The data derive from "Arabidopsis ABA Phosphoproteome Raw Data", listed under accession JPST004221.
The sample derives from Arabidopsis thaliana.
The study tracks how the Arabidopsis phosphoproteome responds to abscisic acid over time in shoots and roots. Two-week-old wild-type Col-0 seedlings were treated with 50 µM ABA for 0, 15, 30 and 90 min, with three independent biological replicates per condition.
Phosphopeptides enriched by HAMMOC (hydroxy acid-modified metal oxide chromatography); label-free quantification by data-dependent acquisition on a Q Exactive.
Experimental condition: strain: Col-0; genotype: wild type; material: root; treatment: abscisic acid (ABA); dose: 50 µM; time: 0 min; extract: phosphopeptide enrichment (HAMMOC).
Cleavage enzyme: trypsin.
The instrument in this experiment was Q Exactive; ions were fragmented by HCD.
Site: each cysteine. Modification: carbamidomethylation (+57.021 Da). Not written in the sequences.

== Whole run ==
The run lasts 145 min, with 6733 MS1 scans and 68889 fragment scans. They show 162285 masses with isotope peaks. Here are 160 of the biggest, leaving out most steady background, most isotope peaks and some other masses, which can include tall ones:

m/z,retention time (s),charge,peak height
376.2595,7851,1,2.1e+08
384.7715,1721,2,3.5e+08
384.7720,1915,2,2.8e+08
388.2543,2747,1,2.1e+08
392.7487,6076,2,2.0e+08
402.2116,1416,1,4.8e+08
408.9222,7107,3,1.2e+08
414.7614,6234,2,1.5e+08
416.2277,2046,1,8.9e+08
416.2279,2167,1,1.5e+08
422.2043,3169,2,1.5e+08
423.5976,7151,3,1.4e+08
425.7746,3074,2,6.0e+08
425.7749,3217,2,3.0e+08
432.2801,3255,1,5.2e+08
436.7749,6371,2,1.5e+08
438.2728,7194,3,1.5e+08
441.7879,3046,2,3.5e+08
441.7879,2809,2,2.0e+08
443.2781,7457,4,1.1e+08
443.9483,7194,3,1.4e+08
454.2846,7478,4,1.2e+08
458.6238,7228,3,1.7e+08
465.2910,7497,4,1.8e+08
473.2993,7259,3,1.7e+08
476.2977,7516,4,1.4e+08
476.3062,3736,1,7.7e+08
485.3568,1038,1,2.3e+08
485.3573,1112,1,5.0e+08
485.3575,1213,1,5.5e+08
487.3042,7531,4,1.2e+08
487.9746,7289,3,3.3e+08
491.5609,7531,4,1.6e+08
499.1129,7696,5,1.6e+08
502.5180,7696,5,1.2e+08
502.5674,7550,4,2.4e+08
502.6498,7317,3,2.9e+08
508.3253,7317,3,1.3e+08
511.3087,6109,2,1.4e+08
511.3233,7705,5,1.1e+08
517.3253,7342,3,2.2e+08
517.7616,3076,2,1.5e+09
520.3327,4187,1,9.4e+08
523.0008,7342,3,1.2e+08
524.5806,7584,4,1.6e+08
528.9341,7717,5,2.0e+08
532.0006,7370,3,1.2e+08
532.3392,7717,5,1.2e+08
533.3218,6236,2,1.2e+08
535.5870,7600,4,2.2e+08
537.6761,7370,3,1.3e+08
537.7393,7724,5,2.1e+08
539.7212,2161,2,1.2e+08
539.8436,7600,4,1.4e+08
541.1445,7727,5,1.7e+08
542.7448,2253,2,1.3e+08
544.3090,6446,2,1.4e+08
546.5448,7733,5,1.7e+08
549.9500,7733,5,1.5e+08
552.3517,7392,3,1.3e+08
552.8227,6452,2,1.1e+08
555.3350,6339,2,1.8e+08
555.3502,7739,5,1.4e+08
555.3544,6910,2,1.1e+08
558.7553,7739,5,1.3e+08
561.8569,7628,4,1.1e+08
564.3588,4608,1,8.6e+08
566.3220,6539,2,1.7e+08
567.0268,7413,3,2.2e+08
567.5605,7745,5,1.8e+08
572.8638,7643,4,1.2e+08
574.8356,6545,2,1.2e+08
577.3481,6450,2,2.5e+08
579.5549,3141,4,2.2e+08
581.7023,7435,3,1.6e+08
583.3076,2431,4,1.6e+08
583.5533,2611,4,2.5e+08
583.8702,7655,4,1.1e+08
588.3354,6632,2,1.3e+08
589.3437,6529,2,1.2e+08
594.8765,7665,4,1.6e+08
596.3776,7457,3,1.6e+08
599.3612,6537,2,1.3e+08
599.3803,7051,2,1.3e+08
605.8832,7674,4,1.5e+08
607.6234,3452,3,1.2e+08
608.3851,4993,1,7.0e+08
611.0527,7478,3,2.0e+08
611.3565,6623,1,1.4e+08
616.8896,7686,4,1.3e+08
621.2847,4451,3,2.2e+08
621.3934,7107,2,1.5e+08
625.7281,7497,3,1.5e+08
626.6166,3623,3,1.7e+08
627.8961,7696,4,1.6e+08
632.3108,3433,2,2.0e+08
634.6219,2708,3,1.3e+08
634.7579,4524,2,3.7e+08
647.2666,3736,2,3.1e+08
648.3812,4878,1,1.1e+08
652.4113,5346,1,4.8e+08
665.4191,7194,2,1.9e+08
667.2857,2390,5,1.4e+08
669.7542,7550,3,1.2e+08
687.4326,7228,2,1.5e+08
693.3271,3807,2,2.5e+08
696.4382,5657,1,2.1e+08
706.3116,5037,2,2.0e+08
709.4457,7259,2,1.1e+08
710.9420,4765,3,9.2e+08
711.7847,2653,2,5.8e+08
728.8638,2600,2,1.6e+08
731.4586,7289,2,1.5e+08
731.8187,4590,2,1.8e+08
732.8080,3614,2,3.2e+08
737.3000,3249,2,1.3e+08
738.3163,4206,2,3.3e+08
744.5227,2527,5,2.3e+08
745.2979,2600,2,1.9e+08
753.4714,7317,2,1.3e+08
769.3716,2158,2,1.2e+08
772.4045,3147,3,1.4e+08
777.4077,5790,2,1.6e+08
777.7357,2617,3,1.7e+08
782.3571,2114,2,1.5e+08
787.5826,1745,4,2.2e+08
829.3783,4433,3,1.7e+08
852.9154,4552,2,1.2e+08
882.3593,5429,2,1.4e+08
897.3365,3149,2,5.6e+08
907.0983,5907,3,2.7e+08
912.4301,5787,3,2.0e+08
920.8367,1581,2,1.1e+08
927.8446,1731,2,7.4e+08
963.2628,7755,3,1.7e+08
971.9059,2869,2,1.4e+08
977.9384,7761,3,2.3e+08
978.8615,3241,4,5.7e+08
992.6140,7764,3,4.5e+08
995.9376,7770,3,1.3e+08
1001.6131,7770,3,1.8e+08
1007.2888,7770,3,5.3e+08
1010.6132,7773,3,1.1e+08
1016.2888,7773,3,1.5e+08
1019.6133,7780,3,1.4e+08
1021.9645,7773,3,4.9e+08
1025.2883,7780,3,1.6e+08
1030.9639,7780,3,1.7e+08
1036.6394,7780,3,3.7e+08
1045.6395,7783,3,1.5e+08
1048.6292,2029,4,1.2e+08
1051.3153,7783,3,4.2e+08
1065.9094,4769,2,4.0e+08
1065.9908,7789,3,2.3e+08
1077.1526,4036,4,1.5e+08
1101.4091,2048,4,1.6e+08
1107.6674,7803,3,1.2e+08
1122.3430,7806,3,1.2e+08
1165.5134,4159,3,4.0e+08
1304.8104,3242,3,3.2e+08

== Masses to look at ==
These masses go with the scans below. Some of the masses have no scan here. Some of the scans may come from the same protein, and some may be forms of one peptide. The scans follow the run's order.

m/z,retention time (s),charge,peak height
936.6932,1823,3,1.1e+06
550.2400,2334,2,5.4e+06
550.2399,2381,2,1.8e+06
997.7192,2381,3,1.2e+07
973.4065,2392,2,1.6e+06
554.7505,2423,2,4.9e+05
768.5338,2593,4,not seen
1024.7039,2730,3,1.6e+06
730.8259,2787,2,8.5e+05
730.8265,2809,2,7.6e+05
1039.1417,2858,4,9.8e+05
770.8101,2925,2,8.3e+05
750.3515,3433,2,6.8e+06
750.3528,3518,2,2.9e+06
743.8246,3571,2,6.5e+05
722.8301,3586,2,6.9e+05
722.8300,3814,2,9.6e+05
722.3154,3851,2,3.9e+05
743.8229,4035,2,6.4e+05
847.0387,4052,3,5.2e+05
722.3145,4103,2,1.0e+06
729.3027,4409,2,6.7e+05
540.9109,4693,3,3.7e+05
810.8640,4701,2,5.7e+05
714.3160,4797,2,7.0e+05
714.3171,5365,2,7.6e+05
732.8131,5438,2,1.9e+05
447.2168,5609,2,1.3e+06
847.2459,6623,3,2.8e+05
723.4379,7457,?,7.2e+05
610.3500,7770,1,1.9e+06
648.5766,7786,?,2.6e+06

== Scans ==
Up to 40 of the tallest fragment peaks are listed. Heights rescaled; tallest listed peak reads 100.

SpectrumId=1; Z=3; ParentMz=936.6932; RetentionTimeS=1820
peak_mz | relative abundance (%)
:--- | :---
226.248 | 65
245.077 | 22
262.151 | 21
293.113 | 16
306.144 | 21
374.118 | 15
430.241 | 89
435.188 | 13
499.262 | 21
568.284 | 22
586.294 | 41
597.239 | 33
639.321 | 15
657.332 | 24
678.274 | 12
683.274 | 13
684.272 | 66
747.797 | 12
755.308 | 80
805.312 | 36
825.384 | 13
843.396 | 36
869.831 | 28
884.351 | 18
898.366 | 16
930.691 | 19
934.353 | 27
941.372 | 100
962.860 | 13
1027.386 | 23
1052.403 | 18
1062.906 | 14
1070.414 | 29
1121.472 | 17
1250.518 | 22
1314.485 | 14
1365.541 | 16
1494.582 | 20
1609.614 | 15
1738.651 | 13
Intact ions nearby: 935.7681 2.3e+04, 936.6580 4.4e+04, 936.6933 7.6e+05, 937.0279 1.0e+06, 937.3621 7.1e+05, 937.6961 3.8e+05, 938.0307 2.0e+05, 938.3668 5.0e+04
Peptide matches: {"AAYEDQGKEEEDEDEEGEASS[+79.9663]PASR": "very high"}
Peak identities: 245.077: internal ED | 262.151: y2 | 293.113: internal YE | 306.144: b3 | 374.118: internal EED | 430.241: y4 | 435.188: b4 | 499.262: y5-H3PO4 | 586.294: y6-H3PO4 | 597.239: y5 | 657.332: y7-H3PO4 | 678.274: b6 | 683.274: b12^2 | 684.272: y6 | 747.797: b13^2 | 755.308: y7 | 805.312: b14^2 | 843.396: y9-H3PO4 | 869.831: b15^2 | 884.351: y8 | 930.691: parent-H2O^3 | 934.353: b16^2 | 941.372: y9 | 962.860: b17^2 | 1027.386: b18^2 | 1052.403: y10-H2O | 1062.906: b19^2 | 1070.414: y10 | 1121.472: b10 | 1250.518: b11 | 1314.485: y12 | 1365.541: b12 | 1494.582: b13 | 1609.614: b14 | 1738.651: b15

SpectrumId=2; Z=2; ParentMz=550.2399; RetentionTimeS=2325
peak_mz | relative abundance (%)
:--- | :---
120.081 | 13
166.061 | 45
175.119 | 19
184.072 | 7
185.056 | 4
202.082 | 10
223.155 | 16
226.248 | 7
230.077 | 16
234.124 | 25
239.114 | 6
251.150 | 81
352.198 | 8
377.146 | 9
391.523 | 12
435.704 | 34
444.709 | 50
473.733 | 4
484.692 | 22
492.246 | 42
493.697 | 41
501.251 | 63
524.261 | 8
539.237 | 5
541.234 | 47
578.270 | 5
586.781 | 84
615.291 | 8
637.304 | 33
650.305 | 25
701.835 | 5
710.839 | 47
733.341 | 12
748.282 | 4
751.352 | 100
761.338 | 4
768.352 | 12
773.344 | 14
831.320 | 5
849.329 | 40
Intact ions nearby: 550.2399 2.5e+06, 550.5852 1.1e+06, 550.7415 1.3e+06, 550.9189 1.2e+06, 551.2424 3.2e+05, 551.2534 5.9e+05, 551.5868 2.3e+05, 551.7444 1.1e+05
Peptide matches: {"LHTGS[+79.9663]WYR": "low", "IHTGS[+79.9663]WYR": "low"}
The sequence fits with Ile and with Leu.
Peak identities for the first candidate: 175.119: y1 | 223.155: a2 | 239.114: internal HT | 251.150: b2 | 352.198: b3 | 444.709: y7-H3PO4^2 | 484.692: y7-H2O^2 | 493.697: y7^2 | 501.251: parent-H3PO4^2 | 524.261: y3 | 541.234: parent-H2O^2 | 650.305: y5-H3PO4 | 748.282: y5 | 751.352: y6-H3PO4 | 831.320: y6-H2O | 849.329: y6

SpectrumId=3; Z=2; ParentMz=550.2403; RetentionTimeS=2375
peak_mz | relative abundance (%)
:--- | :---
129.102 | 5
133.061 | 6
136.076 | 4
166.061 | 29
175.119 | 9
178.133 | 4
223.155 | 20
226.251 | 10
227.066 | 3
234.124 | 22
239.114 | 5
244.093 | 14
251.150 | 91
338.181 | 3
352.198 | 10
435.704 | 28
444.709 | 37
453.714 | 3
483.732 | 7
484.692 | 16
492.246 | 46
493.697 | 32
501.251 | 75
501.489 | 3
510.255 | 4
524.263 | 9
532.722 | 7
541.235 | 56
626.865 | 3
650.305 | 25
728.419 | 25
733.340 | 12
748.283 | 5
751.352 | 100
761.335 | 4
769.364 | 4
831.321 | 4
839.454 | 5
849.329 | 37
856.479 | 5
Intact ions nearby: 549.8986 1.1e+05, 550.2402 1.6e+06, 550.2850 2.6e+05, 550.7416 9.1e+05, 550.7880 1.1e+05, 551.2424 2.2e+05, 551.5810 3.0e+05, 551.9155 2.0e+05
Peptide matches: {"LHTGS[+79.9663]WYR": "low", "IHTGS[+79.9663]WYR": "low"}
The sequence fits with Ile and with Leu.
Peak identities for the first candidate: 136.076: imm(Y) | 175.119: y1 | 223.155: a2 | 239.114: internal HT | 251.150: b2 | 338.181: y2 | 352.198: b3 | 444.709: y7-H3PO4^2 | 484.692: y7-H2O^2 | 493.697: y7^2 | 501.251: parent-H3PO4^2 | 524.263: y3 | 541.235: parent-H2O^2 | 650.305: y5-H3PO4 | 748.283: y5 | 751.352: y6-H3PO4 | 831.321: y6-H2O | 849.329: y6

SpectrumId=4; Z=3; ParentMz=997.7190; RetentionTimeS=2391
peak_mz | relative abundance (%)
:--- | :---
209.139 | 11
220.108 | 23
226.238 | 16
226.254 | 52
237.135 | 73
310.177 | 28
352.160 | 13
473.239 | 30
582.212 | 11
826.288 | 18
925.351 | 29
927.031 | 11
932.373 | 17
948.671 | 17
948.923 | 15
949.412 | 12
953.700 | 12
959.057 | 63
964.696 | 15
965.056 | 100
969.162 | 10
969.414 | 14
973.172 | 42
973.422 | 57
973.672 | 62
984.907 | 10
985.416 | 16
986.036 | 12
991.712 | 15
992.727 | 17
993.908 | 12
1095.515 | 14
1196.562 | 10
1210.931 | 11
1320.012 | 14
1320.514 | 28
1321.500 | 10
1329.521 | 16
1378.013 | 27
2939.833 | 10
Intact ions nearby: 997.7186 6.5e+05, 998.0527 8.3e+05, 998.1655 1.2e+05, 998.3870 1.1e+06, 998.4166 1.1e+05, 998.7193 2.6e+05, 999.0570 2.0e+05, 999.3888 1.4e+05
Peptide matches: {"VHDDDEDVS[+79.9663]SEDENETHNSNAVYYK": "low", "VHDDDEDVSS[+79.9663]EDENETHNSNAVYYK": "low"}
The fragments leave the site open.
Peak identities for the first candidate: 209.139: a2 | 237.135: b2 | 310.177: y2 | 352.160: b3 | 473.239: y3 | 582.212: b5 | 826.288: b7 | 925.351: b8 | 964.696: y24^3 | 965.056: parent-H3PO4^3 | 984.907: y17-H3PO4^2 | 985.416: y17-H3PO4^2 13C | 991.712: parent-H2O^3 | 1095.515: y9 | 1196.562: y10 | 1320.514: y22^2 | 1378.013: y23^2

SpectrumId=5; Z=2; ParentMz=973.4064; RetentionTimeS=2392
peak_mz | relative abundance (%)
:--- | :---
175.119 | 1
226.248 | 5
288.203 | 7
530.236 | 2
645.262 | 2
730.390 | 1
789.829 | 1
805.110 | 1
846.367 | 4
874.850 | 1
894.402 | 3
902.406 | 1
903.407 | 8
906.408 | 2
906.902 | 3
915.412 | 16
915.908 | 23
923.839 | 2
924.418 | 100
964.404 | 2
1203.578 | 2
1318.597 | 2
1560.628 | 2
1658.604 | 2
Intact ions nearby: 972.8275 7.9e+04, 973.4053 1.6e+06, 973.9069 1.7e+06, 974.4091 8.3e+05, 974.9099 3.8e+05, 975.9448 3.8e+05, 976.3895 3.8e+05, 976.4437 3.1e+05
Peptide matches: {"[+42.0106]-S[+79.9663]FRDDNTEEGRNDLR": "high"}
Peak identities: 175.119: y1 | 288.203: y2 | 530.236: b4-H3PO4 | 645.262: b5-H3PO4 | 730.390: y6 | 924.418: parent-H3PO4^2 | 964.404: parent-H2O^2 | 1203.578: y10 | 1318.597: y11 | 1560.628: b13-H3PO4 | 1658.604: b13

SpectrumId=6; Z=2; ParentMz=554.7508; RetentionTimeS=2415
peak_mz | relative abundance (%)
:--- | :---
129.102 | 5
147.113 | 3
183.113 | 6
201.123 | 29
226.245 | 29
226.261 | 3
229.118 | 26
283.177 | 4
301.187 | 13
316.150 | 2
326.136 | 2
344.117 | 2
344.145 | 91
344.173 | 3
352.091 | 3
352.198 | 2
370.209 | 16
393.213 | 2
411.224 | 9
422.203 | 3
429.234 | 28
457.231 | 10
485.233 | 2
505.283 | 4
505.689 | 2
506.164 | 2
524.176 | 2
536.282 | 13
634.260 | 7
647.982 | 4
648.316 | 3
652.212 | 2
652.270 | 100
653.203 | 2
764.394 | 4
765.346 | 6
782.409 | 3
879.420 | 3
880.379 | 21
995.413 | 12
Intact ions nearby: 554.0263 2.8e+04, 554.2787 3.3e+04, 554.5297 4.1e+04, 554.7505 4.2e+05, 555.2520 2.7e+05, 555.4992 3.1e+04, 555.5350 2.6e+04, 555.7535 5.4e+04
Peptide matches: {"LDDIPSS[+79.9663]PGK": "very high"}
Peak identities: 129.102: y1-H2O | 147.113: y1 | 201.123: a2 | 229.118: b2 | 283.177: y3-H2O | 301.187: y3 | 316.150: a3 | 326.136: b3-H2O | 344.145: b3 | 352.091: internal PSS[+79.9663] | 370.209: y4-H3PO4 | 429.234: a4 | 457.231: b4 | 506.164: internal PSS[+79.9663]PG | 634.260: y6-H2O | 652.270: y6 | 782.409: y8-H3PO4 | 880.379: y8 | 995.413: y9

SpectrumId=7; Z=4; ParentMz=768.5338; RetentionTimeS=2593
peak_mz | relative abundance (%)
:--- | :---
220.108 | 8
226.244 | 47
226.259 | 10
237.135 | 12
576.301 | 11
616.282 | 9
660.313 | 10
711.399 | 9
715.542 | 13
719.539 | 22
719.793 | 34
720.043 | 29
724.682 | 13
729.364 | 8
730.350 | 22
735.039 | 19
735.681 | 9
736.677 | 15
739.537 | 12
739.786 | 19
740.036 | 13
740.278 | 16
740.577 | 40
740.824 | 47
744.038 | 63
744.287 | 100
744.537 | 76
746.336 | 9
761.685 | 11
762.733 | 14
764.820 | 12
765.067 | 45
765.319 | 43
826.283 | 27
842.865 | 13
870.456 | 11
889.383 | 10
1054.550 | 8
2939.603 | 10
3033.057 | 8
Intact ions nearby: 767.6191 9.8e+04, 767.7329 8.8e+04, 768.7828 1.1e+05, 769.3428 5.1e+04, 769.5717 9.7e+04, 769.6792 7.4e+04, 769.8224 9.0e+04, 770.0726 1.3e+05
Peptide matches: {"VHDDDEDVS[+79.9663]SEDENETHNS[+79.9663]NAVYYK": "very low", "VHDDDEDVSS[+79.9663]EDENETHNS[+79.9663]NAVYYK": "very low", "VHDDDEDVS[+79.9663]S[+79.9663]EDENETHNSNAVYYK": "very low"}
The fragments leave the site open.
Peak identities for the first candidate: 237.135: b2 | 744.038: parent-H3PO4^4 | 744.287: parent-H3PO4^4 13C | 744.537: parent-H3PO4^4 13C2 | 826.283: b7

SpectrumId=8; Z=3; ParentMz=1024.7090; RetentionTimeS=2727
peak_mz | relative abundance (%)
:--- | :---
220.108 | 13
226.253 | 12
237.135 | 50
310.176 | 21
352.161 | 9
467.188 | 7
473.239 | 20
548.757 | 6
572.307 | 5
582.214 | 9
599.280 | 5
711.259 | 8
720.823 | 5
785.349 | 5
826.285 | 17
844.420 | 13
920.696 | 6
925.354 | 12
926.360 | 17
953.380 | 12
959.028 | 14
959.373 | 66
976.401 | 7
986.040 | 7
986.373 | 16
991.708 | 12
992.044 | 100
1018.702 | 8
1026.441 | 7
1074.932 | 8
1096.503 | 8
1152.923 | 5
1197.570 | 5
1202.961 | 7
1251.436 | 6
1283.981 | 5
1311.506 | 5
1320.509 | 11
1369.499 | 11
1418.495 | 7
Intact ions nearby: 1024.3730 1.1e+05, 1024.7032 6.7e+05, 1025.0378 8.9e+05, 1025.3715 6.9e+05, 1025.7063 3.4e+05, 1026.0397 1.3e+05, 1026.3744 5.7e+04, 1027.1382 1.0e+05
Peptide matches: {"VHDDDEDVSS[+79.9663]EDENET[+79.9663]HNSNAVYYK via the M+1 peak": "very low", "VHDDDEDVS[+79.9663]SEDENET[+79.9663]HNSNAVYYK via the M+1 peak": "very low", "VHDDDEDVS[+79.9663]S[+79.9663]EDENETHNSNAVYYK via the M+1 peak": "very low", "VHDDDEDVS[+79.9663]SEDENETHN[+0.9840]S[+79.9663]NAVYYK": "very low"}
Peak identities for the first candidate: 237.135: b2 | 310.176: y2 | 352.161: b3 | 467.188: b4 | 473.239: y3 | 572.307: y4 | 582.214: b5 | 711.259: b6 | 826.285: b7 | 844.420: y7 | 925.354: b8 | 926.360: b8 13C | 991.708: parent-H3PO4^3 | 992.044: parent-H3PO4^3 13C | 1018.702: parent-NH3^3

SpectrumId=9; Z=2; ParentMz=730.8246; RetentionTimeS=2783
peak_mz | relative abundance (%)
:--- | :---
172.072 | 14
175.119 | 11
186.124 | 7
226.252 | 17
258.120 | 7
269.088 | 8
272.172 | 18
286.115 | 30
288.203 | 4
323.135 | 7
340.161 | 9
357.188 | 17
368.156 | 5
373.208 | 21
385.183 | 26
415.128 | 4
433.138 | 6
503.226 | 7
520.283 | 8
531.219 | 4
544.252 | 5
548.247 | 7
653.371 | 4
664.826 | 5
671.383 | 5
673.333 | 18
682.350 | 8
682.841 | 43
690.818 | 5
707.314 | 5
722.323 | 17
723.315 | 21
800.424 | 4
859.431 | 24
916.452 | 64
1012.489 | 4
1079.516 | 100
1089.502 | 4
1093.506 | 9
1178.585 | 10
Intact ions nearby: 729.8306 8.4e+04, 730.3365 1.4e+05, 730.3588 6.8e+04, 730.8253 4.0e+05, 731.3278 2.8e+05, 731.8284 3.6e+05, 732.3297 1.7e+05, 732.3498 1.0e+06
Peptide matches: {"QSSM[+15.9949]LES[+79.9663]SQVIR": "low", "QSSM[+15.9949]LESS[+79.9663]QVIR": "very low"}
The fragments leave the site open.
Peak identities for the first candidate: 175.119: y1 | 288.203: y2 | 385.183: y6^2 | 433.138: b4-NH3 | 671.383: y6-H3PO4 | 722.323: parent-NH3^2 | 800.424: y7-H3PO4

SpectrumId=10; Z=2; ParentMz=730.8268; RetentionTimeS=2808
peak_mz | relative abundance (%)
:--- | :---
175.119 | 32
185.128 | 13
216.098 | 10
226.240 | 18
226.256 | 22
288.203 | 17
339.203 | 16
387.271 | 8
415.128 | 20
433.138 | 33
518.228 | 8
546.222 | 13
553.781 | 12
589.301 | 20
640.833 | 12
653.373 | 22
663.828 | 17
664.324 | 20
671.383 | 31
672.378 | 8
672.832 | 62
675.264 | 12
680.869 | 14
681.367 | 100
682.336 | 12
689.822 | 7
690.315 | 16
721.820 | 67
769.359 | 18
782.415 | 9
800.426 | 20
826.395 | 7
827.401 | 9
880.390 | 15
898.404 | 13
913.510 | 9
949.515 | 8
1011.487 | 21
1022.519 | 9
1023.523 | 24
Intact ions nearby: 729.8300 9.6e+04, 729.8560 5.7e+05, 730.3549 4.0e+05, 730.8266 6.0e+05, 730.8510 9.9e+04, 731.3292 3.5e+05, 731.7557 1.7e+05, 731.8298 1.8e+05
Peptide matches: {"QSSM[+15.9949]LESS[+79.9663]QVIR": "high", "QSSM[+15.9949]LES[+79.9663]SQVIR": "very low"}
The fragments leave the site open.
Peak identities for the first candidate: 175.119: y1 | 216.098: b2 | 288.203: y2 | 387.271: y3 | 433.138: b4-NH3 | 546.222: b5-NH3 | 664.324: y5-H2O | 671.383: y6-H3PO4 | 675.264: b6-NH3 | 721.820: parent-H2O^2 | 769.359: y6 | 800.426: y7-H3PO4 | 880.390: y7-H2O | 898.404: y7 | 913.510: y8-H3PO4 | 1011.487: y8

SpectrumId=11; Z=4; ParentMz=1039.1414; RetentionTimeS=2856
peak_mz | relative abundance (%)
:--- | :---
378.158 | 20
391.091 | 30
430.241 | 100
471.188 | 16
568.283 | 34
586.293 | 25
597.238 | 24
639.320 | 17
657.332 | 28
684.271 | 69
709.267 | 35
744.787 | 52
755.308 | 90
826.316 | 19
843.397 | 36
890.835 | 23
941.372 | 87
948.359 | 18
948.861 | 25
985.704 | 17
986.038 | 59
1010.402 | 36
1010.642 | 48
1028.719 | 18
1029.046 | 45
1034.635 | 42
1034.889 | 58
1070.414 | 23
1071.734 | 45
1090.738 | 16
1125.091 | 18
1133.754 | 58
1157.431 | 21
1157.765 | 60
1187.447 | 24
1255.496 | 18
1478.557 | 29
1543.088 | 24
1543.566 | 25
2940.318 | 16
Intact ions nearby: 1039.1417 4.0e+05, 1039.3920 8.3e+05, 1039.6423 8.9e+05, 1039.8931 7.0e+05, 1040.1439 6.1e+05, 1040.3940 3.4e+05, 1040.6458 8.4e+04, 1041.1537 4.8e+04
Relative to scan 1, this peptide measures about 1345.48 Da heavier. The peaks in common include that scan's y4, y5, y6, y7, y9 and y10.
Peptide matches: {"DCDYGTHLHSCAAYEDQGKEEEDEDEEGEASS[+79.9663]PASR": "high"}
Peak identities: 378.158: y7^2 | 391.091: b3 | 430.241: y4 | 471.188: y9^2 | 586.293: y6-H3PO4 | 597.238: y5 | 657.332: y7-H3PO4 | 684.271: y6 | 709.267: b12^2 | 744.787: b13^2 | 755.308: y7 | 826.316: b14^2 | 843.397: y9-H3PO4 | 890.835: b15^2 | 941.372: y9 | 948.359: b16^2 | 948.861: b16^2 13C | 985.704: b25^3 | 1028.719: b26^3 | 1029.046: b26^3 13C | 1034.635: parent-H2O^4 | 1034.889: parent-NH3^4 | 1070.414: y10 | 1071.734: b27^3 | 1090.738: b28^3 | 1133.754: b29^3 | 1157.431: b30^3 | 1157.765: b30^3 13C | 1187.447: y21^2

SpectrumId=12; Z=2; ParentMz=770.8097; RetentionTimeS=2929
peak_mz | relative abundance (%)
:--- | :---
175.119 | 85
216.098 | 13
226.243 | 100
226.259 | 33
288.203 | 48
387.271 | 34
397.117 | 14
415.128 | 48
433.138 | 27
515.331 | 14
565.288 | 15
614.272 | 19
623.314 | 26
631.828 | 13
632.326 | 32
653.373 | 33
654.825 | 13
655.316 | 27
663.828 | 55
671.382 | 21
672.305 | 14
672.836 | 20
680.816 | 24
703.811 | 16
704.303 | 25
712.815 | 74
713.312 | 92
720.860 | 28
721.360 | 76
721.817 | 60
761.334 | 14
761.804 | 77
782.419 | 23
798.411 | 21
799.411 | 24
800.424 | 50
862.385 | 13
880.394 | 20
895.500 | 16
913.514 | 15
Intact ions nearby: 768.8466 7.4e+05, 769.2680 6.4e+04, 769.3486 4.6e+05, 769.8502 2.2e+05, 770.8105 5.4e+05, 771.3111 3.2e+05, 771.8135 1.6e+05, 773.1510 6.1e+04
Relative to scan 10, this peptide measures about 79.97 Da heavier. Recurring here: that scan's b2, y1, y2 and y3.
Peptide matches: {"QSS[+79.9663]M[+15.9949]LESS[+79.9663]QVIR": "low", "QSS[+79.9663]M[+15.9949]LES[+79.9663]SQVIR": "low"}
The fragments leave the site open.
Peak identities for the first candidate: 175.119: y1 | 216.098: b2 | 288.203: y2 | 387.271: y3 | 515.331: y4 | 614.272: y10-H3PO4^2 | 671.382: y6-H3PO4 | 721.817: parent-H3PO4^2 | 761.804: parent-H2O^2 | 800.424: y7-H3PO4 | 880.394: y7-H2O | 913.514: y8-H3PO4

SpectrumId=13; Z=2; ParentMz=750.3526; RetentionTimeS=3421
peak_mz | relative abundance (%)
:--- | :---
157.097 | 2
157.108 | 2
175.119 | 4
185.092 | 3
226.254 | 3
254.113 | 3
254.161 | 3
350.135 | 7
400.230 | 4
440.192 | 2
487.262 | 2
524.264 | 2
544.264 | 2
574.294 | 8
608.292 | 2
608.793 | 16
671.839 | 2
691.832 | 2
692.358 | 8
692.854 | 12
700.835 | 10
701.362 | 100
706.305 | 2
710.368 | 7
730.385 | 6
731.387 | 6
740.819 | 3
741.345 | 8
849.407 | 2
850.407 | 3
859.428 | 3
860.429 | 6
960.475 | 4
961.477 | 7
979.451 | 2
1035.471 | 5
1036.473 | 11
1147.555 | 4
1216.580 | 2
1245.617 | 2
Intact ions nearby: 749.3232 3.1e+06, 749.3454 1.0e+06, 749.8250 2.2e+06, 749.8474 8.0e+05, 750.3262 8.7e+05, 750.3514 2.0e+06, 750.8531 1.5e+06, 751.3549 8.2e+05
Peptide matches: {"RPFLHTGS[+79.9663]WYR": "low", "RPFLHT[+79.9663]GSWYR": "very low", "RPFIHT[+79.9663]GSWYR": "very low"}
Peak identities for the first candidate: 157.108: y1-H2O | 175.119: y1 | 254.161: b2 | 524.264: y3 | 701.362: parent-H3PO4^2 | 741.345: parent-H2O^2 | 1245.617: y10-H3PO4

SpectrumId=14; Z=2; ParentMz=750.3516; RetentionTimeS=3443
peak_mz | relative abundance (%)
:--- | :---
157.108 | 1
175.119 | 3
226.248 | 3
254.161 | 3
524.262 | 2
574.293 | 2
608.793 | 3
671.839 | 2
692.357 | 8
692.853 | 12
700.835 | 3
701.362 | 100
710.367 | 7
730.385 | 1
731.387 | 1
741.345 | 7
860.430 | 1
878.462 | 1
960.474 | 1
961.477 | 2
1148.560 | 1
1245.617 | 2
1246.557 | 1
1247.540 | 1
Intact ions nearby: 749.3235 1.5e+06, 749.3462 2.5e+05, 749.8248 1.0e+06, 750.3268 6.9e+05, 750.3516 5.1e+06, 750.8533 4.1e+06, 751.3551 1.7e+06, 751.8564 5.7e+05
Peptide matches: {"RPFLHTGS[+79.9663]WYR": "very low", "RPFIHTGS[+79.9663]WYR": "very low", "RPFLHT[+79.9663]GSWYR": "very low"}
Peak identities for the first candidate: 157.108: y1-H2O | 175.119: y1 | 254.161: b2 | 524.262: y3 | 701.362: parent-H3PO4^2 | 741.345: parent-H2O^2 | 878.462: b8-H3PO4 | 1148.560: y9-H3PO4 | 1245.617: y10-H3PO4 | 1246.557: y9

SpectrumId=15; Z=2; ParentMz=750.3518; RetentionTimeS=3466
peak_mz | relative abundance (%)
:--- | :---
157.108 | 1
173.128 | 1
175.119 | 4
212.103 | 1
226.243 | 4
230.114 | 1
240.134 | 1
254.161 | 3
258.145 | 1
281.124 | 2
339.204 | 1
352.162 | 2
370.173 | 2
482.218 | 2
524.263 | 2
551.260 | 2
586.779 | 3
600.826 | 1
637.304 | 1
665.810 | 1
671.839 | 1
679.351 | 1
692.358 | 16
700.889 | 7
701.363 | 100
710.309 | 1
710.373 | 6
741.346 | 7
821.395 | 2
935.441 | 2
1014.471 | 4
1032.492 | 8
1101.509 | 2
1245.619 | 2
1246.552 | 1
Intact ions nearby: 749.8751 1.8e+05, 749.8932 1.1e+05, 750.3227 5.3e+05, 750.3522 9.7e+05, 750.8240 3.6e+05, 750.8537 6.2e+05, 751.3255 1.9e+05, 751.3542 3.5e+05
Peptide matches: {"RPFLHTGS[+79.9663]WYR": "low", "RPFLHT[+79.9663]GSWYR": "very low", "RPFIHT[+79.9663]GSWYR": "very low"}
Peak identities for the first candidate: 157.108: y1-H2O | 175.119: y1 | 254.161: b2 | 524.263: y3 | 701.363: parent-H3PO4^2 | 741.346: parent-H2O^2 | 1245.619: y10-H3PO4 | 1246.552: y9

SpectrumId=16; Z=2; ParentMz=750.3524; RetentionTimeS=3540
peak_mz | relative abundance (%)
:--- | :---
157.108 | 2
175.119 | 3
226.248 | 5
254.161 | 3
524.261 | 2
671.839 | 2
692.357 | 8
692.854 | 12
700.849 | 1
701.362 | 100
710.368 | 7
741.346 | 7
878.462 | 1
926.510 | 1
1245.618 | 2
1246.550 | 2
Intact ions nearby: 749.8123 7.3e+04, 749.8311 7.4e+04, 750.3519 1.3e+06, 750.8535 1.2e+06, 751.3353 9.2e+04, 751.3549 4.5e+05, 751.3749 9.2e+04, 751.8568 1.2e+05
Peptide matches: {"RPFLHTGS[+79.9663]WYR": "very low", "RPFIHTGS[+79.9663]WYR": "very low", "RPFLHT[+79.9663]GSWYR": "very low"}
Peak identities for the first candidate: 157.108: y1-H2O | 175.119: y1 | 254.161: b2 | 524.261: y3 | 701.362: parent-H3PO4^2 | 741.346: parent-H2O^2 | 878.462: b8-H3PO4 | 1245.618: y10-H3PO4 | 1246.550: y9

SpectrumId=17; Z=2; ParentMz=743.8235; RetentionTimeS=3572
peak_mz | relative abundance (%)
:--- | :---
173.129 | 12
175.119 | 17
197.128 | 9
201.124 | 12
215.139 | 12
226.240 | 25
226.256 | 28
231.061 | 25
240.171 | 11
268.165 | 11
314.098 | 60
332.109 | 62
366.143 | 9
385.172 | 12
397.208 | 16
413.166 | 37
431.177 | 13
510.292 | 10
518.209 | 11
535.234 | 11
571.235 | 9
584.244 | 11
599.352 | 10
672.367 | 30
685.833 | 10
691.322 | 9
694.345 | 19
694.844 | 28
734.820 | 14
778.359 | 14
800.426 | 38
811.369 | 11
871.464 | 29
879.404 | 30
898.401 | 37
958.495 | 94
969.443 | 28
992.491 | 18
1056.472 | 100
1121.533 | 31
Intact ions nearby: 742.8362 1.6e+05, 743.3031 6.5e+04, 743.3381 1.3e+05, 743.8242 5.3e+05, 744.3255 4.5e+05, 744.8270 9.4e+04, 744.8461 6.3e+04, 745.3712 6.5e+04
Peptide matches: {"DDTVSASNLS[+79.9663]LER": "very high"}
Peak identities: 173.129: internal TV-CO | 175.119: y1 | 201.124: internal TV | 231.061: b2 | 314.098: b3-H2O | 332.109: b3 | 413.166: b4-H2O | 431.177: b4 | 518.209: b5 | 571.235: b6-H2O | 584.244: y4 | 599.352: y5-H3PO4 | 734.820: parent-H2O^2 | 800.426: y7-H3PO4 | 811.369: y6 | 871.464: y8-H3PO4 | 898.401: y7 | 958.495: y9-H3PO4 | 969.443: y8 | 1056.472: y9

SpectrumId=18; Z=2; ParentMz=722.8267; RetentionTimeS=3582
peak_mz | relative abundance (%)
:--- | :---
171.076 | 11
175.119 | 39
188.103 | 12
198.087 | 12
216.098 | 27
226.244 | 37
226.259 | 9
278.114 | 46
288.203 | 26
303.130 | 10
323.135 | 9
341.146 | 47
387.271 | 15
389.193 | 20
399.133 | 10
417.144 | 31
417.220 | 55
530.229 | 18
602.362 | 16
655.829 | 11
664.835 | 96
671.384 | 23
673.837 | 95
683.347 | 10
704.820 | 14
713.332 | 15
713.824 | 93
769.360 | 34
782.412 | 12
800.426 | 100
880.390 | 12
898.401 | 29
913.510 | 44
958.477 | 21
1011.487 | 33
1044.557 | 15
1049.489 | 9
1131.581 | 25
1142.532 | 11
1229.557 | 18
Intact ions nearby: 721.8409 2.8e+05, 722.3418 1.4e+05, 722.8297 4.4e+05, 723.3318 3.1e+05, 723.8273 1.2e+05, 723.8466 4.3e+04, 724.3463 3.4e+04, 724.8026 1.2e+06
Compared with scan 10, this peptide measures about 16.00 Da lighter. Shared peaks include that scan's b2, y1, y2, y3, y6, y7 and y8.
Peptide matches: {"QSSMLES[+79.9663]SQVIR": "high"}
Peak identities: 175.119: y1 | 188.103: a2 | 198.087: b2-H2O | 216.098: b2 | 288.203: y2 | 303.130: b3 | 387.271: y3 | 417.144: b4-NH3 | 530.229: b5-NH3 | 602.362: y5 | 671.384: y6-H3PO4 | 673.837: parent-H3PO4^2 | 713.824: parent-H2O^2 | 769.360: y6 | 800.426: y7-H3PO4 | 880.390: y7-H2O | 898.401: y7 | 913.510: y8-H3PO4 | 1011.487: y8 | 1044.557: y9-H3PO4 | 1131.581: y10-H3PO4 | 1142.532: y9 | 1229.557: y10

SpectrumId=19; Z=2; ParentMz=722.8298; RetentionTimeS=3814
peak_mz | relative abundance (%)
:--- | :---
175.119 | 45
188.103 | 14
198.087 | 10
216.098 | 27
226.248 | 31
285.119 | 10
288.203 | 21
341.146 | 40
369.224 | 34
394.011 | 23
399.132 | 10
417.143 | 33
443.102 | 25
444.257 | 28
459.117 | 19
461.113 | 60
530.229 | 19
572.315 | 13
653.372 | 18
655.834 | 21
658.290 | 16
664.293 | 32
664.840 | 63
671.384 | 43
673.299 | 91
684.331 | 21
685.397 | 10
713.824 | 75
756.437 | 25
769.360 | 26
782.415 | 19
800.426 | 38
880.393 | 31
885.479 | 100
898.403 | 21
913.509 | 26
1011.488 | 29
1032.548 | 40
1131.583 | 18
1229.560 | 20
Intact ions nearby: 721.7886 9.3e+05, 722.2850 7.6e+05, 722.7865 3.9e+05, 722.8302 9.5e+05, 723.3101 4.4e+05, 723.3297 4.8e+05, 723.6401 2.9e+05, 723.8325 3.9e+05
Same precursor as scan 18, but 4 min later. A modification may sit on another residue here, which would move the fragments between the two sites. Recurring here: scan 18's b2, y1, y2, y6, y7, y8 and y10.
Peptide matches: {"QSSMLESS[+79.9663]QVIR": "moderate", "QSSMLES[+79.9663]SQVIR": "very low"}
The fragments leave the site open.
Peak identities for the first candidate: 175.119: y1 | 188.103: a2 | 198.087: b2-H2O | 216.098: b2 | 285.119: b3-H2O | 288.203: y2 | 417.143: b4-NH3 | 530.229: b5-NH3 | 658.290: b6-H2O | 671.384: y6-H3PO4 | 713.824: parent-H2O^2 | 769.360: y6 | 800.426: y7-H3PO4 | 880.393: y7-H2O | 898.403: y7 | 913.509: y8-H3PO4 | 1011.488: y8 | 1131.583: y10-H3PO4 | 1229.560: y10

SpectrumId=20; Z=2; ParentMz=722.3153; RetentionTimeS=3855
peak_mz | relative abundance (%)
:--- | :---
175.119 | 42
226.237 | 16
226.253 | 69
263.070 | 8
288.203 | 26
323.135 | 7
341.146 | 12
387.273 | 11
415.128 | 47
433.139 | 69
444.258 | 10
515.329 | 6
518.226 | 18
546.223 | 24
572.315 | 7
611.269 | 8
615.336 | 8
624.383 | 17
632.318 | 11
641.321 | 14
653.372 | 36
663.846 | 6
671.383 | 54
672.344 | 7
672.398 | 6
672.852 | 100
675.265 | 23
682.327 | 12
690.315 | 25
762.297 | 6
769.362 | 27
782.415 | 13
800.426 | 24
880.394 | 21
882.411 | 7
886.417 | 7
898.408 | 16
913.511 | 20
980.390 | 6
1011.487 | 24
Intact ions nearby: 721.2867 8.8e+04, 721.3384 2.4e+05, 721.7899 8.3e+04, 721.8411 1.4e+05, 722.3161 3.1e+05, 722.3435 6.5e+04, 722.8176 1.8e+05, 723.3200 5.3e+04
Against scan 10, the neutral mass is about 17.02 Da lighter. Recurring here: scan 10's y1, y2, y3, y6, y7 and y8.
Peptide matches: {"[-17.0265]-QSSM[+15.9949]LESS[+79.9663]QVIR": "very high"}
Peak identities: 175.119: y1 | 288.203: y2 | 387.273: y3 | 415.128: b4-H2O | 433.139: b4 | 515.329: y4 | 518.226: a5 | 546.223: b5 | 611.269: b6-CH4SO | 671.383: y6-H3PO4 | 675.265: b6 | 682.327: y5 | 690.315: parent-CH4SO^2 | 762.297: b7 | 769.362: y6 | 800.426: y7-H3PO4 | 880.394: y7-H2O | 898.408: y7 | 913.511: y8-H3PO4 | 1011.487: y8

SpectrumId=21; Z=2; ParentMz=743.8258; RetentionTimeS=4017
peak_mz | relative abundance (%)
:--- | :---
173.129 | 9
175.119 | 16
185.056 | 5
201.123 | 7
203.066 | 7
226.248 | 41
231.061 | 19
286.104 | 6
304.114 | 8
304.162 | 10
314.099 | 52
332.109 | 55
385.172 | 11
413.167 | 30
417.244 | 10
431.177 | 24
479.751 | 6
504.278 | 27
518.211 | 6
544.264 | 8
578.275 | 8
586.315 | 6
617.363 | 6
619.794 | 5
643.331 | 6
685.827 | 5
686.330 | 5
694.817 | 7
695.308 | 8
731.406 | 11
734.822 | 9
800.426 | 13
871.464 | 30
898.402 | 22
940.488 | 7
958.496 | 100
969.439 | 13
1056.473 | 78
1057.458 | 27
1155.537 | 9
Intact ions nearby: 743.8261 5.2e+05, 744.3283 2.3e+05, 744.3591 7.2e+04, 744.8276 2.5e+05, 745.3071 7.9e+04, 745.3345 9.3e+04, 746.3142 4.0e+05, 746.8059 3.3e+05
The same precursor as scan 17, but 7 min later. A modification may sit on another residue here, which would move the fragments between the two sites. Shared peaks include scan 17's b2, b3, b4, b5, y1, y7, y8 and y9.
Peptide matches: {"DDTVSAS[+79.9663]NLSLER": "very high"}
Peak identities: 173.129: internal TV-CO | 175.119: y1 | 201.123: internal TV | 203.066: a2 | 231.061: b2 | 304.114: a3 | 304.162: y2 | 314.099: b3-H2O | 332.109: b3 | 413.167: b4-H2O | 417.244: y3 | 431.177: b4 | 479.751: y9-H3PO4^2 | 504.278: y4 | 518.211: b5 | 578.275: y10^2 | 617.363: y5 | 619.794: y11-H2O^2 | 731.406: y6 | 734.822: parent-H2O^2 | 800.426: y7-H3PO4 | 871.464: y8-H3PO4 | 898.402: y7 | 958.496: y9-H3PO4 | 969.439: y8 | 1056.473: y9 | 1155.537: y10

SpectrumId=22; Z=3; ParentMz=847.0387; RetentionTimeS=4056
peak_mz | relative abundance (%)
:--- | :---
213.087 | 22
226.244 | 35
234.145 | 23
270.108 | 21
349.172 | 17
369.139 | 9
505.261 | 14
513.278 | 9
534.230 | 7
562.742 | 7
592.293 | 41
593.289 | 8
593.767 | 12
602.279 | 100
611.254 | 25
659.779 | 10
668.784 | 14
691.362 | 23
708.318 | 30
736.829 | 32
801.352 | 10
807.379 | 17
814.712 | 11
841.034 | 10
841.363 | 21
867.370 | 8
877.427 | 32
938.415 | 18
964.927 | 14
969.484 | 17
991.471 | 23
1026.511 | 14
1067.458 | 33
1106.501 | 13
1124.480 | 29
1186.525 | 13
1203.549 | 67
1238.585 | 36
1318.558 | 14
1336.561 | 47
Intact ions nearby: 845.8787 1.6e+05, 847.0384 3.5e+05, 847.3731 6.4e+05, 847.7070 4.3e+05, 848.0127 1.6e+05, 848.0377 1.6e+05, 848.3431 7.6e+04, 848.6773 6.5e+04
Peptide matches: {"SS[+79.9663]SLRPVMEGPDPDNGEVSGVDSK": "low", "SSS[+79.9663]LRPVMEGPDPDNGEVSGVDSK": "very low", "S[+79.9663]SSLRPVMEGPDPDNGEVSGVDSK": "very low"}
The fragments leave the site open.
Peak identities for the first candidate: 213.087: internal PD | 234.145: y2 | 270.108: internal GPD | 349.172: y3 | 505.261: y5 | 513.278: b5-H3PO4 | 534.230: b9^2 | 562.742: b10^2 | 592.293: y6 | 593.767: y12-NH3^2 | 602.279: y12^2 | 611.254: b5 | 668.784: b12^2 | 691.362: y7 | 736.829: y15^2 | 801.352: y16^2 | 807.379: b7 | 841.034: parent-H2O^3 | 841.363: parent-NH3^3 | 877.427: y9 | 938.415: b8 | 964.927: y19^2 | 969.484: b9-H3PO4 | 991.471: y10 | 1026.511: b10-H3PO4 | 1067.458: b9 | 1106.501: y11 | 1124.480: b10 | 1186.525: y12-NH3 | 1203.549: y12 | 1238.585: b12-H3PO4 | 1336.561: b12

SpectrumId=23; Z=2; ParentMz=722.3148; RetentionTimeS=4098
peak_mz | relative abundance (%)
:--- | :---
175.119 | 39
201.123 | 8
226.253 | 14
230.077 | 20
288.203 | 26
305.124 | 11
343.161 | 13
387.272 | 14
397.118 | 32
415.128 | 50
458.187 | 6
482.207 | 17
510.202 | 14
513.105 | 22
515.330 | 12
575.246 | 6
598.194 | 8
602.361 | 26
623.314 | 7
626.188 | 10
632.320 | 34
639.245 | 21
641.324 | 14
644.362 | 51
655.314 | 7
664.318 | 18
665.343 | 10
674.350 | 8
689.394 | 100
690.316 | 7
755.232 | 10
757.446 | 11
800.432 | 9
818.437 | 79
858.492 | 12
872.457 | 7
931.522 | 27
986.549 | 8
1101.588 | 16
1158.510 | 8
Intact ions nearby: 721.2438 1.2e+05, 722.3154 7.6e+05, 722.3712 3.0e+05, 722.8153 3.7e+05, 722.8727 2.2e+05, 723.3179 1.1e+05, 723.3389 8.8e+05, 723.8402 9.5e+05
The same precursor as scan 20, but 4 min later. A modification may sit on another residue here, which would move the fragments between the two sites. The peaks in common include scan 20's y1, y2, y3 and y4.
Peptide matches: {"[-17.0265]-QSS[+79.9663]M[+15.9949]LESSQVIR": "low", "[-17.0265]-QS[+79.9663]SM[+15.9949]LESSQVIR": "low"}
The fragments leave the site open.
Peak identities for the first candidate: 175.119: y1 | 288.203: y2 | 387.272: y3 | 415.128: b4-H3PO4 | 513.105: b4 | 515.330: y4 | 598.194: a5 | 602.361: y5 | 626.188: b5 | 689.394: y6 | 690.316: parent-CH4SO^2 | 755.232: b6 | 800.432: y7-H2O | 818.437: y7 | 931.522: y8

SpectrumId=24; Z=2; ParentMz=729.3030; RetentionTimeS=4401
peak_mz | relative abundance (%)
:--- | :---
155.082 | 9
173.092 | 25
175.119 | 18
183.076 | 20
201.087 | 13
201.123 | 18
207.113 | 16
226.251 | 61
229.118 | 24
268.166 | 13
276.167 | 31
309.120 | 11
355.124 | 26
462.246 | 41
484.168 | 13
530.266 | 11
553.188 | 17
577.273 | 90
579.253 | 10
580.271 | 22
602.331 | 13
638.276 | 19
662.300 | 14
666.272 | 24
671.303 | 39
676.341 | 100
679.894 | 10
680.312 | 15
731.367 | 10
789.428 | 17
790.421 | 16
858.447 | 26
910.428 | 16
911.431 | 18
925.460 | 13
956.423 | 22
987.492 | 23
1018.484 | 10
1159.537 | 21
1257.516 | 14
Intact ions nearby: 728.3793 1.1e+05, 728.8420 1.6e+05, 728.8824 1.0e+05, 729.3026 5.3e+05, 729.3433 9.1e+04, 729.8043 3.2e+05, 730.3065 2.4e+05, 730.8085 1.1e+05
Peptide matches: {"EAGDES[+79.9663]IVDWTR": "very high"}
Peak identities: 173.092: a2 | 175.119: y1 | 183.076: b2-H2O | 201.087: b2 | 276.167: y2 | 355.124: b4-H2O | 462.246: y3 | 484.168: b5-H2O | 577.273: y4 | 580.271: y10-H3PO4^2 | 676.341: y5 | 680.312: parent-H3PO4^2 | 789.428: y6 | 858.447: y7-H3PO4 | 956.423: y7 | 987.492: y8-H3PO4 | 1159.537: y10-H3PO4 | 1257.516: y10

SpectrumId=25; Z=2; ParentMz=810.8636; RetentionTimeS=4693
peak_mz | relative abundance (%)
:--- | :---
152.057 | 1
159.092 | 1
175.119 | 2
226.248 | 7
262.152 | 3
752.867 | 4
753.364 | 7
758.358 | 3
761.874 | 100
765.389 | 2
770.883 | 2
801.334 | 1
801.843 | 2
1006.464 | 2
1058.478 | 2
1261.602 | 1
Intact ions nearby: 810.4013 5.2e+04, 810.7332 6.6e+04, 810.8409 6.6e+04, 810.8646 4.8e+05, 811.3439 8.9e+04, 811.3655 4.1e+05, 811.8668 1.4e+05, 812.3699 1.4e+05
Peptide matches: {"RGWSVGDFS[+79.9663]SLSSR": "very low", "RGWSVGDFSSLS[+79.9663]SR": "very low", "RGWSVGDFSS[+79.9663]LSSR": "very low"}
The fragments leave the site open.
Peak identities for the first candidate: 159.092: imm(W) | 175.119: y1 | 262.152: y2 | 758.358: b7 | 761.874: parent-H3PO4^2 | 765.389: y7-H3PO4 | 801.843: parent-H2O^2 | 1261.602: b12-H3PO4

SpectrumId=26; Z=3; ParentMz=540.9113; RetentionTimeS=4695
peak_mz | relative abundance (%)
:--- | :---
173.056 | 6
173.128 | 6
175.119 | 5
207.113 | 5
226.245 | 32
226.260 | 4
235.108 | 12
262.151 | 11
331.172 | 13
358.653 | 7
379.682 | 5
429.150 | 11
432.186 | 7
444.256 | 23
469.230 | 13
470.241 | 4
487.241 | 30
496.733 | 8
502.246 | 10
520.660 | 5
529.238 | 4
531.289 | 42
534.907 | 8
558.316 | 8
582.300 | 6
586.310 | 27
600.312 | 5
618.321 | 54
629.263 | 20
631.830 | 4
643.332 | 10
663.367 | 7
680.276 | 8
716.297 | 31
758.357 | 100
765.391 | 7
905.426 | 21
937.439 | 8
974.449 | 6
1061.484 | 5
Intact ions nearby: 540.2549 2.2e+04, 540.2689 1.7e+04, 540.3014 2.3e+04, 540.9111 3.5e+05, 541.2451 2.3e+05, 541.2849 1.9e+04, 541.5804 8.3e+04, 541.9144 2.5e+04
Peptide matches: {"RGWSVGDFSSLS[+79.9663]SR": "moderate", "RGWSVGDFSSLSS[+79.9663]R": "very low"}
The fragments leave the site open.
Peak identities for the first candidate: 173.056: internal GD | 175.119: y1 | 207.113: internal FS-CO | 235.108: internal FS | 262.151: y2 | 331.172: y3-H3PO4 | 358.653: y6^2 | 379.682: b7^2 | 429.150: y3 | 432.186: y7^2 | 444.256: y4-H3PO4 | 469.230: b4-H2O | 487.241: b4 | 496.733: b9^2 | 531.289: y5-H3PO4 | 534.907: parent-H2O^3 | 558.316: a5 | 586.310: b5 | 618.321: y6-H3PO4 | 629.263: y5 | 643.332: b6 | 716.297: y6 | 758.357: b7 | 765.391: y7-H3PO4 | 905.426: b8 | 937.439: y9-H3PO4 | 974.449: b9-H2O | 1061.484: b10-H2O

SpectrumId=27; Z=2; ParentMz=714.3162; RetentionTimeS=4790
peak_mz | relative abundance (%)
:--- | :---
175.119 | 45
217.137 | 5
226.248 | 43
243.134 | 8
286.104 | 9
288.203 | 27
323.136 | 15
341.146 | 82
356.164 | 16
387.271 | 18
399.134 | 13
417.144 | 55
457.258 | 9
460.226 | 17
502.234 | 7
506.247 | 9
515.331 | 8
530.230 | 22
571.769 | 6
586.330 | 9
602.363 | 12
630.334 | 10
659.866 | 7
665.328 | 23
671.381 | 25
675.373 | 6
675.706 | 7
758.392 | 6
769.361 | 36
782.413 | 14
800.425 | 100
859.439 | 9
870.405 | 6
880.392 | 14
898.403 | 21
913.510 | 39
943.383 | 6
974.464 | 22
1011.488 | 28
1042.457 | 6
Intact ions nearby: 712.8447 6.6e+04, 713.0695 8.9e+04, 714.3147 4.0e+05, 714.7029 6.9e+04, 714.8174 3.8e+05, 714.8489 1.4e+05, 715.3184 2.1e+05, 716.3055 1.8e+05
Against scan 20, the neutral mass is about 16.00 Da lighter. Shared peaks include scan 20's y1, y2, y3, y4, y6, y7 and y8. Moved by the same mass: scan 20's b4 to 417.144, b5 to 530.230.
Peptide matches: {"[-17.0265]-QSSMLES[+79.9663]SQVIR": "moderate", "[-17.0265]-QSSMLESS[+79.9663]QVIR": "very low"}
The fragments leave the site open.
Peak identities for the first candidate: 175.119: y1 | 243.134: internal LE | 286.104: b3 | 288.203: y2 | 387.271: y3 | 399.134: b4-H2O | 417.144: b4 | 457.258: y8-H3PO4^2 | 502.234: a5 | 506.247: y8^2 | 515.331: y4 | 530.230: b5 | 571.769: y9^2 | 602.363: y5 | 665.328: parent-H3PO4^2 | 671.381: y6-H3PO4 | 769.361: y6 | 800.425: y7-H3PO4 | 880.392: y7-H2O | 898.403: y7 | 913.510: y8-H3PO4 | 943.383: b9-H3PO4 | 1011.488: y8 | 1042.457: b10-H3PO4

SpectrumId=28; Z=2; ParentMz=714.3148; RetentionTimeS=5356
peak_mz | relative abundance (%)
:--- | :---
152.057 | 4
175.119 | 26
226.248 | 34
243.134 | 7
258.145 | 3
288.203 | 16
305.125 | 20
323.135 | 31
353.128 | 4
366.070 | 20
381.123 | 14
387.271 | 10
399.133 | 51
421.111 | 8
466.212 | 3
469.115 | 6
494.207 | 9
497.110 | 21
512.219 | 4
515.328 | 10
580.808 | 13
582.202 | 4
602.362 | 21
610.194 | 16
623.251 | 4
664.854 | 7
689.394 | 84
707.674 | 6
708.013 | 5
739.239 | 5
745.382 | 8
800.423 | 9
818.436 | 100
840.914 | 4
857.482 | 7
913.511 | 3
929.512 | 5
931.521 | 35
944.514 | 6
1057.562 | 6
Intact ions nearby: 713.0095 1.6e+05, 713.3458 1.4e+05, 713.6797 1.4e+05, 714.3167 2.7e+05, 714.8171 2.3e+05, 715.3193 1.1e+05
Against scan 20, this peptide measures about 16.00 Da lighter. The peaks in common include that scan's y1, y2, y3 and y4.
Peptide matches: {"[-17.0265]-QSS[+79.9663]MLESSQVIR": "moderate", "[-17.0265]-QS[+79.9663]SMLESSQVIR": "very low"}
The fragments leave the site open.
Peak identities for the first candidate: 175.119: y1 | 243.134: internal LE | 288.203: y2 | 366.070: b3 | 387.271: y3 | 399.133: b4-H3PO4 | 469.115: a4 | 497.110: b4 | 512.219: b5-H3PO4 | 515.328: y4 | 582.202: a5 | 602.362: y5 | 610.194: b5 | 689.394: y6 | 739.239: b6 | 800.423: y7-H2O | 818.436: y7 | 913.511: y8-H2O | 931.521: y8

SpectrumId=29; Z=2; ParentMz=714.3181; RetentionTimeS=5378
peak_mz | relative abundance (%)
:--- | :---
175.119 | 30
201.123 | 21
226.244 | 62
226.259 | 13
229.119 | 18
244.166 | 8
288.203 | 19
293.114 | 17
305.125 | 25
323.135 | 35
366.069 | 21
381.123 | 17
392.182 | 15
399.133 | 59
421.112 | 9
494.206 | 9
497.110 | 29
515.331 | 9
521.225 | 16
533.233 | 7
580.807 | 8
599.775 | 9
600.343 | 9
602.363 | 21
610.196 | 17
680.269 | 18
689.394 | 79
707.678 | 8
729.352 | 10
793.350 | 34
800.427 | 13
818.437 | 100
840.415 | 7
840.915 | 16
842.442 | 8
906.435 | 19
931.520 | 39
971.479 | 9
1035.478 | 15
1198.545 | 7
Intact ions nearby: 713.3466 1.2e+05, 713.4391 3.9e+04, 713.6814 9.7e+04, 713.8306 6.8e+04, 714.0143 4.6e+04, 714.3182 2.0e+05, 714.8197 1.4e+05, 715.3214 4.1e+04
Against scan 20, this peptide measures about 15.99 Da lighter. Shared peaks include that scan's y1, y2 and y4.
Peptide matches: {"[-17.0265]-QSS[+79.9663]MLESSQVIR": "low", "[-17.0265]-QS[+79.9663]SMLESSQVIR": "low"}
The fragments leave the site open.
Peak identities for the first candidate: 175.119: y1 | 288.203: y2 | 366.069: b3 | 399.133: b4-H3PO4 | 497.110: b4 | 515.331: y4 | 602.363: y5 | 610.196: b5 | 689.394: y6 | 800.427: y7-H2O | 818.437: y7 | 931.520: y8
Probable co-eluting peptide: DLYEILM[+15.9949]DENR (2+), giving 229.119: b2 | 392.182: b3 | 521.225: b4 | 533.233: y4 | 680.269: y5 | 793.350: y6 | 906.435: y7 | 1035.478: y8 | 1198.545: y9

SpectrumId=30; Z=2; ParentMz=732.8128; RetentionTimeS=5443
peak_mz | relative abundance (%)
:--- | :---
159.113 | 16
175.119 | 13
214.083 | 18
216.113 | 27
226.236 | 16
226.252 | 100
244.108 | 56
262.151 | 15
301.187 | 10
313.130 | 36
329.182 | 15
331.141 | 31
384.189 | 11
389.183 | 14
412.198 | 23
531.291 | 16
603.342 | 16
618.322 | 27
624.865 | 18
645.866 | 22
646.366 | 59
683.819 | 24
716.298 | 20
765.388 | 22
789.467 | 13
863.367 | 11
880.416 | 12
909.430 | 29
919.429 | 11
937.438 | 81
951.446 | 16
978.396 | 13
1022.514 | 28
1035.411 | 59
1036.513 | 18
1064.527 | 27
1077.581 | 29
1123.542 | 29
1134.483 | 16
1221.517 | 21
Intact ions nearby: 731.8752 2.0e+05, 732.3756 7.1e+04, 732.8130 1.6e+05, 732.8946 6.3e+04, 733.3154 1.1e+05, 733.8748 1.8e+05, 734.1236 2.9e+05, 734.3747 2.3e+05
Peptide matches: {"GWSVGDFSSLS[+79.9663]SR": "moderate", "GWSVGDFSS[+79.9663]LSSR": "very low", "GWSVGDFSSLSS[+79.9663]R": "very low"}
The fragments leave the site open.
Peak identities for the first candidate: 175.119: y1 | 216.113: a2 | 244.108: b2 | 262.151: y2 | 313.130: b3-H2O | 331.141: b3 | 412.198: b4-H2O | 531.291: y5-H3PO4 | 618.322: y6-H3PO4 | 683.819: parent-H3PO4^2 | 716.298: y6 | 765.388: y7-H3PO4 | 863.367: y7 | 880.416: y8-H3PO4 | 937.438: y9-H3PO4 | 978.396: y8 | 1035.411: y9 | 1036.513: y10-H3PO4 | 1123.542: y11-H3PO4 | 1134.483: y10 | 1221.517: y11

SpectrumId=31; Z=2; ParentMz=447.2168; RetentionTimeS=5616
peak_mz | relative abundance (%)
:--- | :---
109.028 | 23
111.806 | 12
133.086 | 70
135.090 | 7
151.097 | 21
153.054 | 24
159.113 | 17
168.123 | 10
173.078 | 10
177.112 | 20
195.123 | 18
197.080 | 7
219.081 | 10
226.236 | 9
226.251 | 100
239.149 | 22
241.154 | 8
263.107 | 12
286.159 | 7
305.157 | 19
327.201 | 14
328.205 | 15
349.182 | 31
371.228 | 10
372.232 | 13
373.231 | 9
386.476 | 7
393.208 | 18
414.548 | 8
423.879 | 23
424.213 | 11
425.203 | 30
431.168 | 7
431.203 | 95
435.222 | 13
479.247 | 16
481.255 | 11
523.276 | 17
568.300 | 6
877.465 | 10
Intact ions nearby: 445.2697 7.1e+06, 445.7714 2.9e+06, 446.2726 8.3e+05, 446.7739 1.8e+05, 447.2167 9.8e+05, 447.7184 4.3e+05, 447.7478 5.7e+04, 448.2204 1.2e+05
Peptide matches: unidentified

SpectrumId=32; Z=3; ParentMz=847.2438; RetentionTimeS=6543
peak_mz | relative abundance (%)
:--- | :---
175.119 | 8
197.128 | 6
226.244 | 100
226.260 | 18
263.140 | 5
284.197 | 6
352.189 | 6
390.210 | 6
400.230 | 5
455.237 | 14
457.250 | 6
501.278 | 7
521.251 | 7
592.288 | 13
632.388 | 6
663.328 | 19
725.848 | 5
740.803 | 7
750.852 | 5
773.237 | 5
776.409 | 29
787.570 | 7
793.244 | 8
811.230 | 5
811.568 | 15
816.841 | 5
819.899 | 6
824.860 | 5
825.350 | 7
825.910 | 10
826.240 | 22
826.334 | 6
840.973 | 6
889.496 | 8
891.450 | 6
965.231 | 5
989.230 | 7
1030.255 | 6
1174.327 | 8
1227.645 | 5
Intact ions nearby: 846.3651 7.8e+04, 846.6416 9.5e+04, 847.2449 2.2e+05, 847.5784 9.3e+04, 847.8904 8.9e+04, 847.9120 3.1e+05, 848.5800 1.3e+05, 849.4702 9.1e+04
Peptide matches: unidentified

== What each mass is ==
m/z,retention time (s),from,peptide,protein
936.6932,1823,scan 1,AAYEDQGKEEEDEDEEGEASS[+79.9663]PASR,DC1 domain-containing protein (A0A5S9YAU3)
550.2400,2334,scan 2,LHTGS[+79.9663]WYR (I or L uncertain),At1g19450 (or a close relative)
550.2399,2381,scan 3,LHTGS[+79.9663]WYR (I or L uncertain),At1g19450 (or a close relative)
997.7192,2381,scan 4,VHDDDEDVS[+79.9663]SEDENETHNSNAVYYK (site uncertain),NIA2
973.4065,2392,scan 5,[+42.0106]-S[+79.9663]FRDDNTEEGRNDLR,At1g19450
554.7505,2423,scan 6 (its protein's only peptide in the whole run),LDDIPSS[+79.9663]PGK,GAE4 (rests on one peptide)
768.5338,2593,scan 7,VHDDDEDVS[+79.9663]SEDENETHNS[+79.9663]NAVYYK (only a guess),"NIA2, if the peptide is right"
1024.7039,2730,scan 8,VHDDDEDVSS[+79.9663]EDENET[+79.9663]HNSNAVYYK via the M+1 peak (only a guess),"NIA2, if the peptide is right"
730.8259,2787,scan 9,QSSM[+15.9949]LES[+79.9663]SQVIR (site uncertain),At1g19450
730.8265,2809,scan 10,QSSM[+15.9949]LESS[+79.9663]QVIR (site uncertain),At1g19450
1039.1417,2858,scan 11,DCDYGTHLHSCAAYEDQGKEEEDEDEEGEASS[+79.9663]PASR,DC1 domain-containing protein (A0A5S9YAU3)
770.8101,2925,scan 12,QSS[+79.9663]M[+15.9949]LESS[+79.9663]QVIR (site uncertain),At1g19450
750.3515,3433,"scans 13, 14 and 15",RPFLHTGS[+79.9663]WYR (site uncertain),At1g19450 (or a close relative)
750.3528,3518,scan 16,RPFLHTGS[+79.9663]WYR (site uncertain),At1g19450 (or a close relative)
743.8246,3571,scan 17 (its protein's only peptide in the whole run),DDTVSASNLS[+79.9663]LER,ABCC5 (rests on one peptide)
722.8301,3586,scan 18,QSSMLES[+79.9663]SQVIR,At1g19450
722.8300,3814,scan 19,QSSMLESS[+79.9663]QVIR (site uncertain),At1g19450
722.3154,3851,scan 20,[-17.0265]-QSSM[+15.9949]LESS[+79.9663]QVIR,At1g19450
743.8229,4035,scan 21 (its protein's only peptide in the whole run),DDTVSAS[+79.9663]NLSLER,ABCC5 (rests on one peptide)
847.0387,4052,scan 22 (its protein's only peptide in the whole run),SS[+79.9663]SLRPVMEGPDPDNGEVSGVDSK (site uncertain),BDR5 (rests on one peptide)
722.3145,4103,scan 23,[-17.0265]-QSS[+79.9663]M[+15.9949]LESSQVIR (site uncertain),At1g19450
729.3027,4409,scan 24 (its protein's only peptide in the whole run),EAGDES[+79.9663]IVDWTR,RD2 (rests on one peptide)
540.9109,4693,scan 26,RGWSVGDFSSLS[+79.9663]SR (site uncertain),At2g44010 (O80571)
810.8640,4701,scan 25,RGWSVGDFS[+79.9663]SLSSR (only a guess),"At2g44010 (O80571), if the peptide is right"
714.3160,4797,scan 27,[-17.0265]-QSSMLES[+79.9663]SQVIR (site uncertain),At1g19450
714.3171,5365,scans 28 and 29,[-17.0265]-QSS[+79.9663]MLESSQVIR (site uncertain),At1g19450
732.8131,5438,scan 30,GWSVGDFSSLS[+79.9663]SR (site uncertain),At2g44010 (O80571)
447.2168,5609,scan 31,unassigned,-
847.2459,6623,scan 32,unassigned,-
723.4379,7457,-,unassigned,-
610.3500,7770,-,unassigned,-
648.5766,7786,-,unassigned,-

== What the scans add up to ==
- Scans 1 and 11: 2 peptides of DC1 domain-containing protein (At5g43520, A0A5S9YAU3). These scans cover residues 174-209 of its 250 residues.
- Scans 2, 3, 5, 9, 10, 12, 13, 14, 15, 16, 18, 19, 20, 23, 27, 28 and 29: 4 peptides of Sugar transporter ERD6-like 4 (At1g19450, Q93YP9). These scans cover residues 2-27 and 32-43 of its 488 residues. 2 of the peptides could also come from a close relative.
- Scans 26 and 30: 2 peptides of At2g44010 (At2g44010, O80571). These scans cover residues 51-64 of its 101 residues. Scan 25 may belong here too.